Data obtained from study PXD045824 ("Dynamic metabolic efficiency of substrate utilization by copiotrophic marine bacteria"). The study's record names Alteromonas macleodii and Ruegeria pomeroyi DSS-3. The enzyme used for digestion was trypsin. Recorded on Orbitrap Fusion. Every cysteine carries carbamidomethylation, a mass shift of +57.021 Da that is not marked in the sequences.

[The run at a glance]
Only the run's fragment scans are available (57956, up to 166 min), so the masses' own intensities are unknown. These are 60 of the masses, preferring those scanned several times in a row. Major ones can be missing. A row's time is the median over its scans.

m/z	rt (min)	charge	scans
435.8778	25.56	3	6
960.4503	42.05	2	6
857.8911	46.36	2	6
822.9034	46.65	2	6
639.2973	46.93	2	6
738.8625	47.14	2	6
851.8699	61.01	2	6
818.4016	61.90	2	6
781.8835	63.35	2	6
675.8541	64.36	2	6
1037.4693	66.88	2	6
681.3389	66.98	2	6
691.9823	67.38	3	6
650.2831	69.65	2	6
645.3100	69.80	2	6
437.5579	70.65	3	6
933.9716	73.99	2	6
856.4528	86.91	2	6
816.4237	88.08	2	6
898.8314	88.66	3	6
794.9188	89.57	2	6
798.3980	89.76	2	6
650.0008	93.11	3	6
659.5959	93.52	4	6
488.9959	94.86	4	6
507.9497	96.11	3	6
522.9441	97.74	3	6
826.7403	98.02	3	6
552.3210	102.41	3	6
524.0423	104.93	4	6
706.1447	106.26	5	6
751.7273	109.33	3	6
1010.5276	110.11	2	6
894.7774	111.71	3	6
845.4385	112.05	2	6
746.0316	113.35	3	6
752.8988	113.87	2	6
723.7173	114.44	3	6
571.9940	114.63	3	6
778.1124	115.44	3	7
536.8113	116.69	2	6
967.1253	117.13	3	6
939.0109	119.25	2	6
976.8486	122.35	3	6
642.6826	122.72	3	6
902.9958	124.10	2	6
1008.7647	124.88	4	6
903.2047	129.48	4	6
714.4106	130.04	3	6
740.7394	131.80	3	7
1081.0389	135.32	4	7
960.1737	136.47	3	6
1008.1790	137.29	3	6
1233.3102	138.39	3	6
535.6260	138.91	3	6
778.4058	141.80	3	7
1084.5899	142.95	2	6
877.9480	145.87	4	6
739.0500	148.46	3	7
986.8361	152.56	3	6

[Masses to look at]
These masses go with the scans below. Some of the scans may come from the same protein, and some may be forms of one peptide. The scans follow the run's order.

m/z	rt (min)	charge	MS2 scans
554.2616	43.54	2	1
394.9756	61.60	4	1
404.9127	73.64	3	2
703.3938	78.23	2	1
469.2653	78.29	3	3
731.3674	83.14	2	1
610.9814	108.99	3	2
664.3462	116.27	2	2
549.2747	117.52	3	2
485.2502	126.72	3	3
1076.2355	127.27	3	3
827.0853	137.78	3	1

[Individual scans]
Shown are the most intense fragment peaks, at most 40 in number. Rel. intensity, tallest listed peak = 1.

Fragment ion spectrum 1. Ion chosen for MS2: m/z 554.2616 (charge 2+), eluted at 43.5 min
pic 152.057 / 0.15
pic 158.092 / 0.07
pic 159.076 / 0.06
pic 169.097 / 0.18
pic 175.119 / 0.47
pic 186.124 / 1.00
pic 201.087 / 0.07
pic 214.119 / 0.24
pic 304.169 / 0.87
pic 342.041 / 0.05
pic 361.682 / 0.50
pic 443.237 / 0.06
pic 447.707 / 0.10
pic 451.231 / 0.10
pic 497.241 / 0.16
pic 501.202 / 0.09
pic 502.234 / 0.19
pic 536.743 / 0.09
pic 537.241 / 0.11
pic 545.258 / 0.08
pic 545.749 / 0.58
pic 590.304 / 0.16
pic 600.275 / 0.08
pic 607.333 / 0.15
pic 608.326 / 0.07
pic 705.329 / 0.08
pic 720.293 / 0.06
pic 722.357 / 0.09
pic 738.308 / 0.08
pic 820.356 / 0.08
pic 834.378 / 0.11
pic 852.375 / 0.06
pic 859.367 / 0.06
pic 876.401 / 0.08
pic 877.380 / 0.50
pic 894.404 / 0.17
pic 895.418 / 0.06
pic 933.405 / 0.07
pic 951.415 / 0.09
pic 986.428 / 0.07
Peptide call: NVGDDFRER 0.99
From: Octaprenyl diphosphate synthase (ddsA, Q5LX97)
Explained peaks: 186.124 = a2+, 304.169 = y4++, 545.749 = precursor-NH3++, 361.682 = y5++, 877.380 = y7-NH3+, 175.119 = y1+, 214.119 = b2+, 894.404 = y7+, 497.241 = y8++, 590.304 = y4-NH3+, 607.333 = y4+, 447.707 = y7++, 722.357 = y5+, 545.258 = precursor-H2O++, 705.329 = y5-NH3+, 820.356 = y6-NH3+, 876.401 = y7-H2O+, 933.405 = b8+, 158.092 = y1-NH3+, 443.237 = y3-NH3+

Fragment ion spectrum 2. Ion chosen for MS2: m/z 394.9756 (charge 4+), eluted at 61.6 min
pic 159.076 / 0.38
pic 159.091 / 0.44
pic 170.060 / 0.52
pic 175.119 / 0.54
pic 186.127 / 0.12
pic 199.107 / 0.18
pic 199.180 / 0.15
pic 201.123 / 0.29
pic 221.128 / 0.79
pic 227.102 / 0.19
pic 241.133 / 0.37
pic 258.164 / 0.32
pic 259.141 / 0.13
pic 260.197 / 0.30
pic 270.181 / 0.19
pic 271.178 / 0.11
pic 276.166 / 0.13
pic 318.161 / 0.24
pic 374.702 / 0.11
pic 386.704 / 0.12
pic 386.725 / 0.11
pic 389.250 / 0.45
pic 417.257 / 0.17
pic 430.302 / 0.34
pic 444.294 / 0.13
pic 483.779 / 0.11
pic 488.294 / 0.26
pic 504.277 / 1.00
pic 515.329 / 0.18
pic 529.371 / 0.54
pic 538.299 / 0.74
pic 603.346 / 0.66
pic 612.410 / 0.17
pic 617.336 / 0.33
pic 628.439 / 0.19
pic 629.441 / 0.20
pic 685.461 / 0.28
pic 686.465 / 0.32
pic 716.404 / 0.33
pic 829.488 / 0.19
Peptide call: IPEVTAHLVEAGGKR 0.99
From: Octaprenyl diphosphate synthase (ddsA, Q5LX97)
Explained peaks: 175.119 = y1+, 716.404 = y7+, 617.336 = y6+, 488.294 = y5+, 829.488 = y8+, 417.257 = y4+, 483.779 = y9++, 374.702 = b7++
Another precursor seems to contribute: TGVVGIIK, charge 2, m/z 393.76; its peaks: 159.076 = b2+, 260.197 = y2+, 430.302 = y4+, 529.371 = y5+, 628.439 = y6+, 685.461 = y7+

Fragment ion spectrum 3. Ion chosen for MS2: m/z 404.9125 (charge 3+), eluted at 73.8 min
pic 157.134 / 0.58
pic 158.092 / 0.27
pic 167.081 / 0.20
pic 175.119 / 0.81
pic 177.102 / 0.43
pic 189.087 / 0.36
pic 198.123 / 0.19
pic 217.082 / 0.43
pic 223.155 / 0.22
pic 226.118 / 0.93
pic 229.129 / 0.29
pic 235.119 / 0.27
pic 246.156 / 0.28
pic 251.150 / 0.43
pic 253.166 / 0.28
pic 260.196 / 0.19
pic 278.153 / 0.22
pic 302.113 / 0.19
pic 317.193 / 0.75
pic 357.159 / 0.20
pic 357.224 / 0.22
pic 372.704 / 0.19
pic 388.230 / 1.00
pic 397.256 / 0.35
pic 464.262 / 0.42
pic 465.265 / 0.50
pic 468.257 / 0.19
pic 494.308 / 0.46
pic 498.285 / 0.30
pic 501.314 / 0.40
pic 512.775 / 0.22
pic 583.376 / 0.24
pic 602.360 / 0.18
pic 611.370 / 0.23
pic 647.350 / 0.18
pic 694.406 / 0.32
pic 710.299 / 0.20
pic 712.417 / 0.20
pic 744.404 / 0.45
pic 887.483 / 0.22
Peptide call: LRPMLTLAAAR 0.99
From: Octaprenyl diphosphate synthase (ddsA, Q5LX97)
Explained peaks: 388.230 = y4+, 175.119 = y1+, 317.193 = y3+, 501.314 = y5+, 694.406 = b6-H2O+, 498.285 = b4+, 229.129 = y2-NH3+, 253.166 = b2-NH3+, 246.156 = y2+, 158.092 = y1-NH3+, 583.376 = a5+, 611.370 = b5+, 712.417 = b6+, 602.360 = y6+

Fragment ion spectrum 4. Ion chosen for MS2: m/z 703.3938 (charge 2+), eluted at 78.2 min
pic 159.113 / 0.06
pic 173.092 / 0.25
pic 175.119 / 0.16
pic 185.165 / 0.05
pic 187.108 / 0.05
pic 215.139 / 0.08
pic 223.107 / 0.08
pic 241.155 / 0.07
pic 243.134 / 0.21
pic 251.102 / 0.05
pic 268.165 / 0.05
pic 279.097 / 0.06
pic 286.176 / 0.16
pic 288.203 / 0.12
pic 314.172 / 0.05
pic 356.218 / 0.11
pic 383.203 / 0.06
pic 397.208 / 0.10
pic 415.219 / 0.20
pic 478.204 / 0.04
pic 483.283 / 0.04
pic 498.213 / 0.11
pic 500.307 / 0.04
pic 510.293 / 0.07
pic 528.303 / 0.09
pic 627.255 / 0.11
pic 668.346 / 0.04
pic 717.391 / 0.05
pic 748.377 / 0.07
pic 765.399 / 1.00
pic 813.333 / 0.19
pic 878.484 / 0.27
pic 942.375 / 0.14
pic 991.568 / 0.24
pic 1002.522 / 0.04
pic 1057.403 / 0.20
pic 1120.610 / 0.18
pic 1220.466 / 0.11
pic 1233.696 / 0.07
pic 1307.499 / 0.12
Peptide call: TALELLPNHEIR 0.99
From: Octaprenyl diphosphate synthase (ddsA, Q5LX97)
Explained peaks: 765.399 = y6+, 878.484 = y7+, 173.092 = b2+, 991.568 = y8+, 243.134 = internal LE, 415.219 = b4+, 1120.610 = y9+, 286.176 = b3+, 175.119 = y1+, 288.203 = y2+, 356.218 = internal LEL, 397.208 = b4-H2O+, 528.303 = b5+, 215.139 = internal LE-CO, 748.377 = y6-NH3+, 510.293 = b5-H2O+, 1233.696 = y10+, 383.203 = y6++, 314.172 = internal ALE, 268.165 = b3-H2O+, 500.307 = a5+, 478.204 = internal PNHE, 668.346 = y5+
Another precursor seems to contribute: VSYDEWEYCR, charge 2, m/z 703.79; its peaks: 187.108 = b2+, 498.213 = y3+, 627.255 = y4+, 813.333 = y5+, 942.375 = y6+, 1057.403 = y7+, 1220.466 = y8+, 1307.499 = y9+

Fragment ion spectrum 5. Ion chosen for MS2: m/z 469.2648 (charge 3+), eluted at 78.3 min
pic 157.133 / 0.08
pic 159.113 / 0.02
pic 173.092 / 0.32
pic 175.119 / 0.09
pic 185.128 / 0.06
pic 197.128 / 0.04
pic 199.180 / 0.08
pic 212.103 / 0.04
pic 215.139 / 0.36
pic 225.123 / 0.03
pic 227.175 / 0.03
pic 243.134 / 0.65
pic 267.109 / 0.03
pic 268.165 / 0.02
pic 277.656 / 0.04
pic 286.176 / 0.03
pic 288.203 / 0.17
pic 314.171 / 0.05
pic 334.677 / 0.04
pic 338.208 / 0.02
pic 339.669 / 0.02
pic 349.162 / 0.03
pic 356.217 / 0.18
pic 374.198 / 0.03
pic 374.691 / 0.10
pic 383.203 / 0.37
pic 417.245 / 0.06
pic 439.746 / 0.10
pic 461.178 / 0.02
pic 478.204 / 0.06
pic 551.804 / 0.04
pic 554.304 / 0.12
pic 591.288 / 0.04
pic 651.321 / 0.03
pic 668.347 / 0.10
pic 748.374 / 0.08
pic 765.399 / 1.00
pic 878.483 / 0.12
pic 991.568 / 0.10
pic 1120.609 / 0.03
Same neutral mass as scan 4, at another charge and at about the same time. Shared peaks include that scan's y1+, y2+, y5+, y6+, y6++, y7+, y8+ and y9+.
Peptide call: TALELLPNHEIR 0.99
From: Octaprenyl diphosphate synthase (ddsA, Q5LX97)
Explained peaks: 765.399 = y6+, 243.134 = internal LE, 383.203 = y6++, 215.139 = internal LE-CO, 173.092 = b2+, 356.217 = internal LEL, 288.203 = y2+, 878.483 = y7+, 554.304 = y4+, 374.691 = y6-NH3++, 668.347 = y5+, 439.746 = y7++, 991.568 = y8+, 175.119 = y1+, 199.180 = internal LL-CO, 157.133 = internal AL-CO, 748.374 = y6-NH3+, 417.245 = y3+, 478.204 = internal PNHE, 185.128 = internal AL, 314.171 = internal ALE, 591.288 = internal PNHEI, 334.677 = y5++, 212.103 = internal PN, 551.804 = y9-H2O++, 277.656 = y4++, 225.123 = internal LE-H2O, 286.176 = b3+, 1120.609 = y9+, 349.162 = internal PNH, 227.175 = internal LL, 374.198 = y6-H2O++, 651.321 = y5-NH3+, 267.109 = internal HE, 268.165 = b3-H2O+, 338.208 = internal LEL-H2O

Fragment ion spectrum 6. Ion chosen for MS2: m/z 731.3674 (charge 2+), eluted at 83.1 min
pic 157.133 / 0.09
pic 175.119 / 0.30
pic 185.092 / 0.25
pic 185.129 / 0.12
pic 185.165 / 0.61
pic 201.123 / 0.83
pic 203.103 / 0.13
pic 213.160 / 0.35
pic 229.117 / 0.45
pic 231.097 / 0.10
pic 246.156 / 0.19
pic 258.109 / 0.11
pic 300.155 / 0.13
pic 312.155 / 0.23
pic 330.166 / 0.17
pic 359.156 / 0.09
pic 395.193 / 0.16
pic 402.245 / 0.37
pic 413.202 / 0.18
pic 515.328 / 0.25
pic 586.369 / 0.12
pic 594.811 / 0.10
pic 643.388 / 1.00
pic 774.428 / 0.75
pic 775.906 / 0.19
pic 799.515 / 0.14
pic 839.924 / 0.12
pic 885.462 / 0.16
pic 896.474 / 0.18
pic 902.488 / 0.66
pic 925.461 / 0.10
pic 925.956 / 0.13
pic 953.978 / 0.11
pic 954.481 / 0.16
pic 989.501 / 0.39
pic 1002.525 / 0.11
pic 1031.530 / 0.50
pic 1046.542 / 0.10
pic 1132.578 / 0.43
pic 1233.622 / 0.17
Peptide call: DLTTEQMGALGVAR 0.90
From: Carboxyvinyl-carboxyphosphonate phosphorylmutase (SPO1085, Q5LUG9)
Explained peaks: 643.388 = y7+, 201.123 = a2+, 774.428 = y8+, 902.488 = y9+, 1031.530 = y10+, 229.117 = b2+, 1132.578 = y11+, 402.245 = y4+, 175.119 = y1+, 185.092 = internal TT-H2O, 515.328 = y5+, 312.155 = b3-H2O+, 246.156 = y2+, 413.202 = b4-H2O+, 330.166 = b3+, 1233.622 = y12+, 885.462 = y9-NH3+, 203.103 = internal TT, 586.369 = y6+, 185.129 = internal AL, 258.109 = internal EQ, 231.097 = internal TE, 359.156 = internal TEQ, 157.133 = internal AL-CO

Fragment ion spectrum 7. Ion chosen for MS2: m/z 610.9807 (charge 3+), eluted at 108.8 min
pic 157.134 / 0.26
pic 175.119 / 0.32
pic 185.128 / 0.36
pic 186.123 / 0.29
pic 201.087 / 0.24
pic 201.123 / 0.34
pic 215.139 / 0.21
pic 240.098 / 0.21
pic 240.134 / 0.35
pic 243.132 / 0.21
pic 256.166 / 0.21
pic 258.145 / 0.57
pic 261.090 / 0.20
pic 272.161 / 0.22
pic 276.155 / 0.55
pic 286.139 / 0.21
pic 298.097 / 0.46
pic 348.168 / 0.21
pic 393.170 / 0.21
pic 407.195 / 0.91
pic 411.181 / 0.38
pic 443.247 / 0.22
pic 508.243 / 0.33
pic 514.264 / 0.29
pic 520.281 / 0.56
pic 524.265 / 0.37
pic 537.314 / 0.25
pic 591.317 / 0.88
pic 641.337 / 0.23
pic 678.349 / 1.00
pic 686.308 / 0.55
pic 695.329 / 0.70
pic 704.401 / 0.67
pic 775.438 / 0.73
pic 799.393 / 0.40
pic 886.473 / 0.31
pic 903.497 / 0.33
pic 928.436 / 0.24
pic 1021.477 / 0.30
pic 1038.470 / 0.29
Peptide call: GKQAEGDLEQALALMEK 0.99
From: Octaprenyl diphosphate synthase (ddsA, Q5LX97)
Explained peaks: 407.195 = y3+, 591.317 = y5+, 775.438 = y7+, 704.401 = y6+, 258.145 = y2-H2O+, 520.281 = y4+, 276.155 = y2+, 686.308 = b7+, 799.393 = b8+, 185.128 = internal AL, 903.497 = y8+, 886.473 = y8-NH3+, 186.123 = b2+, 514.264 = b5+, 157.134 = internal AL-CO, 201.087 = internal AE, 928.436 = b9+, 443.247 = y8-H2O++, 215.139 = internal LE-CO, 286.139 = internal GDL, 256.166 = internal ALA, 243.132 = internal LE, 261.090 = internal ME
Another precursor seems to contribute: HCLLNGLDDIGLTMEK, charge 3, m/z 610.30; its peaks: 298.097 = b2+, 411.181 = b3+, 508.243 = y4+, 524.265 = b4+, 678.349 = y6+, 695.329 = b6+, 1038.470 = b9+

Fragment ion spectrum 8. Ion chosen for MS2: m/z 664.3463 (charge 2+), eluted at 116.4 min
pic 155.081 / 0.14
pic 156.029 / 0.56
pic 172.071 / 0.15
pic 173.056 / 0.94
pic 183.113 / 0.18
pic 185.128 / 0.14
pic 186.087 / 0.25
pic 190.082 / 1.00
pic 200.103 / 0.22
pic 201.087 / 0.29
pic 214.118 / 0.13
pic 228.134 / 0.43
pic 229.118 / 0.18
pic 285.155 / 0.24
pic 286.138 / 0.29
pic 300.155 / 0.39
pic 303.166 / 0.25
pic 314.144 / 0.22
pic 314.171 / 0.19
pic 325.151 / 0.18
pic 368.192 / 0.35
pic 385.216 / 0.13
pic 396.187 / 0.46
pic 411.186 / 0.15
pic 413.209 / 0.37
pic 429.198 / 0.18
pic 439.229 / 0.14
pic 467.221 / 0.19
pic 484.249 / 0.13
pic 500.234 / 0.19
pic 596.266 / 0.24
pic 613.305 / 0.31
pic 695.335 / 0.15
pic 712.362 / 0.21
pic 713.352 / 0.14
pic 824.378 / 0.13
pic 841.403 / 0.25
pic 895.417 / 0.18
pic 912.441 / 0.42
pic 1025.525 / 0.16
Peptide call: GAANVAEVEALLNG 0.99
From: Carboxyvinyl-carboxyphosphonate phosphorylmutase (SPO1085, Q5LUG9)
Explained peaks: 190.082 = y2+, 173.056 = y2-NH3+, 396.187 = b5-NH3+, 228.134 = internal LN, 912.441 = b10+, 300.155 = internal VAE, 413.209 = b5+, 286.138 = y3-NH3+, 201.087 = internal AE, 186.087 = internal AN, 303.166 = y3+, 841.403 = b9+, 285.155 = y3-H2O+, 596.266 = b7-NH3+, 314.144 = b4+, 200.103 = b3+, 712.362 = b8+, 467.221 = b6-NH3+, 314.171 = internal EAL, 895.417 = b10-NH3+, 229.118 = internal EV, 429.198 = internal AEVE, 1025.525 = b11+, 695.335 = b8-NH3+, 172.071 = y2-H2O+, 185.128 = internal AL, 484.249 = b6+, 385.216 = a5+, 824.378 = b9-NH3+, 214.118 = internal NV

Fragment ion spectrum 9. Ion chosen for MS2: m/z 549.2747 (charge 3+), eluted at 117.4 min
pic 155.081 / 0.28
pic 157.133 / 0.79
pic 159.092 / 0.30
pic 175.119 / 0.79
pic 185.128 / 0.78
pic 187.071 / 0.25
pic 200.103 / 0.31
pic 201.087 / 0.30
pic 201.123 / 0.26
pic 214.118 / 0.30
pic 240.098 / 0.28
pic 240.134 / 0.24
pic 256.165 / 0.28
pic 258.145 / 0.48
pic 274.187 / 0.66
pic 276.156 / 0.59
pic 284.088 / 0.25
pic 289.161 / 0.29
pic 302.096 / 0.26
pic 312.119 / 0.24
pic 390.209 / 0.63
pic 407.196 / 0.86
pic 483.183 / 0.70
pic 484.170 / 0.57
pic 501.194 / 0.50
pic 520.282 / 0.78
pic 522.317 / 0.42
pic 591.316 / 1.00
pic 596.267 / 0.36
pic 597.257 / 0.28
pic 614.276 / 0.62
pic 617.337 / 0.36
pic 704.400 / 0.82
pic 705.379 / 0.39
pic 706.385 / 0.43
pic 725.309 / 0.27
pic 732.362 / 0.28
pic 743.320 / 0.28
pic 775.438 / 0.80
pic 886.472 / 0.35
Relative to scan 7, this peptide measures about 185.12 Da lighter. Recurring here: scan 7's y2+, y3+, y4+, y5+, y6+ and y7+. Moved by the same mass: that scan's b7+ to 501.194 (b5+ here), b8+ to 614.276 (b6+ here), b9+ to 743.320 (b7+ here).
Peptide call: QAEGDLEQALALMEK 0.99
From: Octaprenyl diphosphate synthase (ddsA, Q5LX97)
Explained peaks: 591.316 = y5+, 407.196 = y3+, 704.400 = y6+, 775.438 = y7+, 157.133 = internal AL-CO, 185.128 = internal AL, 520.282 = y4+, 483.183 = b5-H2O+, 614.276 = b6+, 276.156 = y2+, 484.170 = b5-NH3+, 501.194 = b5+, 258.145 = y2-H2O+, 596.267 = b6-H2O+, 886.472 = y8-NH3+, 200.103 = b2+, 201.087 = internal AE, 256.165 = internal ALA, 597.257 = b6-NH3+, 743.320 = b7+, 725.309 = b7-H2O+, 302.096 = internal EGD, 284.088 = internal EGD-H2O, 187.071 = internal EG, 312.119 = b3-NH3+

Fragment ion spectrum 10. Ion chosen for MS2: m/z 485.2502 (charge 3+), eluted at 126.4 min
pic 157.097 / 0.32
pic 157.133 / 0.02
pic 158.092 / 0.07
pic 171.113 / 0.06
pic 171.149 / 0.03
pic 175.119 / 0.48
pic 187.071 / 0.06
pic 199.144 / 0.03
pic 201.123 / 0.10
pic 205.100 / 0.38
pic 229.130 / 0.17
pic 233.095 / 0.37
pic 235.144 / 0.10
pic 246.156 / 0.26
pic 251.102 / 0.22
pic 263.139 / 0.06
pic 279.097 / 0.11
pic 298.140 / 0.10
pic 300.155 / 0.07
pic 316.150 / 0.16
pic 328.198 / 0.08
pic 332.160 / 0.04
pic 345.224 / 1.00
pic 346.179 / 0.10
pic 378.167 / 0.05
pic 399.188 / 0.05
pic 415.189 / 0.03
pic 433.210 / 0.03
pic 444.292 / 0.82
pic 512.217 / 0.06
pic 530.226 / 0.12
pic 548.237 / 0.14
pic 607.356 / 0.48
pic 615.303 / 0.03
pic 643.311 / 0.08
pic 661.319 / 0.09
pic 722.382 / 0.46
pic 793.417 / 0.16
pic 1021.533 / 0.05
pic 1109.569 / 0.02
Peptide call: TMLSDLADYVVAR 0.99
From: Octaprenyl diphosphate synthase (ddsA, Q5LX97)
Explained peaks: 345.224 = y3+, 444.292 = y4+, 607.356 = y5+, 175.119 = y1+, 722.382 = y6+, 205.100 = a2+, 233.095 = b2+, 246.156 = y2+, 251.102 = internal DY-CO, 229.130 = y2-NH3+, 316.150 = internal LSD, 793.417 = y7+, 548.237 = b5+, 530.226 = b5-H2O+, 279.097 = internal DY, 346.179 = b3+, 201.123 = internal LS, 235.144 = internal YV-CO, 298.140 = internal LSD-H2O, 661.319 = b6+, 328.198 = y3-NH3+, 643.311 = b6-H2O+, 300.155 = internal DLA, 158.092 = y1-NH3+, 187.071 = internal AD, 171.113 = internal VA, 263.139 = internal YV, 1021.533 = y9+, 378.167 = internal DYV, 433.210 = b4+, 171.149 = internal VV-CO, 199.144 = internal VV

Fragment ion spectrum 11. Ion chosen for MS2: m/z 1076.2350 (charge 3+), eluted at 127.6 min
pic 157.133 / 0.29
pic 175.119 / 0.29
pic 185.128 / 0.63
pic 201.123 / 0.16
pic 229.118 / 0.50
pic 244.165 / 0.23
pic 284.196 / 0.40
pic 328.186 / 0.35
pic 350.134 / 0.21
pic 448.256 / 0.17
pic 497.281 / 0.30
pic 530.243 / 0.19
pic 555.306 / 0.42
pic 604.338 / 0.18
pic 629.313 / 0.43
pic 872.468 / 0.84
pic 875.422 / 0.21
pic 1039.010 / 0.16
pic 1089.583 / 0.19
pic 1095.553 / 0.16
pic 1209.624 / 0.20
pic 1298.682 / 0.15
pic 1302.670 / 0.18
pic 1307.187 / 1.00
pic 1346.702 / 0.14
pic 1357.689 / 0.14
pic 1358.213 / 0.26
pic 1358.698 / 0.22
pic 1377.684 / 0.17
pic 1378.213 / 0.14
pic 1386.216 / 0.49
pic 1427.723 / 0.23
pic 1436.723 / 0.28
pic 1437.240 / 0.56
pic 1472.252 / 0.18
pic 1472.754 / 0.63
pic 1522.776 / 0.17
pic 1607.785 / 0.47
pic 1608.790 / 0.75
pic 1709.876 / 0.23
Peptide call: ALVATGTPVNLLAAGEMRDLTTEQMGALGVAR 0.90
From: Carboxyvinyl-carboxyphosphonate phosphorylmutase (SPO1085, Q5LUG9)
Explained peaks: 1307.187 = y25++, 185.128 = b2+, 1386.216 = y27++, 284.196 = b3+, 157.133 = a2+, 175.119 = y1+, 1436.723 = y28++, 1427.723 = y28-H2O++, 1089.583 = b22-H2O++, 1472.252 = y29++, 1039.010 = y20++, 1095.553 = y21++, 1357.689 = y26++, 1346.702 = y13+

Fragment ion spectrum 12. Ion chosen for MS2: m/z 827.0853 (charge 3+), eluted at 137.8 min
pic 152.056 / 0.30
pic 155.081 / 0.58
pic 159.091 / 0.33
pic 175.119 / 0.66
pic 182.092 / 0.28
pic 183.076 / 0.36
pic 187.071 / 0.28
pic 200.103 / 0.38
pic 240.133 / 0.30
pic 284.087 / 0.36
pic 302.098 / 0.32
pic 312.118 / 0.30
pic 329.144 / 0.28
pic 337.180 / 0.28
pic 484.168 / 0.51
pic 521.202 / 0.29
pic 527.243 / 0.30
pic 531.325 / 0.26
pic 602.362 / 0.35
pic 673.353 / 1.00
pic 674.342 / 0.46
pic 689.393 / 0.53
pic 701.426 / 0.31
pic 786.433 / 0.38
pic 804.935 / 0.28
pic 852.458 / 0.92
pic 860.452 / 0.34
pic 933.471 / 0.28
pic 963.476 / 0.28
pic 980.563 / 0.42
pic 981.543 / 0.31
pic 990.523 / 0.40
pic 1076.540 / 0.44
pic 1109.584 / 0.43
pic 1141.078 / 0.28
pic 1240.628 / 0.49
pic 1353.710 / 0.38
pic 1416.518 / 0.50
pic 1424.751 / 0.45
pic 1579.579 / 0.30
Relative to scan 9, the neutral mass is about 833.43 Da heavier. Recurring here: that scan's b2+. Moved by the same mass: scan 9's y2+ to 1109.584 (y10+ here), y3+ to 1240.628 (y11+ here), y4+ to 1353.710 (y12+ here), y5+ to 1424.751 (y13+ here).
Peptide call: QAEGDLEQALALMEKYGTLAATR 0.99
From: Octaprenyl diphosphate synthase (ddsA, Q5LX97)
Explained peaks: 852.458 = y8+, 175.119 = y1+, 689.393 = y7+, 484.168 = b5-NH3+, 1240.628 = y11+, 1424.751 = y13+, 1109.584 = y10+, 980.563 = y9+, 200.103 = b2+, 1353.710 = y12+, 284.087 = internal EGD-H2O, 183.076 = b2-NH3+, 860.452 = y16-NH3++, 302.098 = internal EGD, 312.118 = b3-NH3+, 187.071 = internal EG, 182.092 = b2-H2O+, 804.935 = y15++, 329.144 = b3+, 531.325 = y5+

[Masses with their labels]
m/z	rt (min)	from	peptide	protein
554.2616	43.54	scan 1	NVGDDFRER	ddsA
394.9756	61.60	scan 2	IPEVTAHLVEAGGKR	ddsA
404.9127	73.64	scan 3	LRPMLTLAAAR	ddsA
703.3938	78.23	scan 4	TALELLPNHEIR	ddsA
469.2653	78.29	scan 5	TALELLPNHEIR	ddsA
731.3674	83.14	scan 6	DLTTEQMGALGVAR	Carboxyvinyl-carboxyphosphonate phosphorylmutase (Q5LUG9)
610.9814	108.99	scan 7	GKQAEGDLEQALALMEK	ddsA
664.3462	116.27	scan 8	GAANVAEVEALLNG	Carboxyvinyl-carboxyphosphonate phosphorylmutase (Q5LUG9)
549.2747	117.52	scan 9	QAEGDLEQALALMEK	ddsA
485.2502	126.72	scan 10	TMLSDLADYVVAR	ddsA
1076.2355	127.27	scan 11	ALVATGTPVNLLAAGEMRDLTTEQMGALGVAR	Carboxyvinyl-carboxyphosphonate phosphorylmutase (Q5LUG9)
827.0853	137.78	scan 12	QAEGDLEQALALMEKYGTLAATR	ddsA

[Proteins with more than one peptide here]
- Scans 1, 2, 3, 4, 5, 7, 9, 10 and 12: 8 peptides of Octaprenyl diphosphate synthase (ddsA, Q5LX97). These scans cover residues 40-65, 234-242, 270-294 and 306-330 of its 332 residues.
- Scans 6, 8 and 11: 3 peptides of Carboxyvinyl-carboxyphosphonate phosphorylmutase (SPO1085, Q5LUG9). These scans cover residues 191-222 and 255-268 of its 268 residues.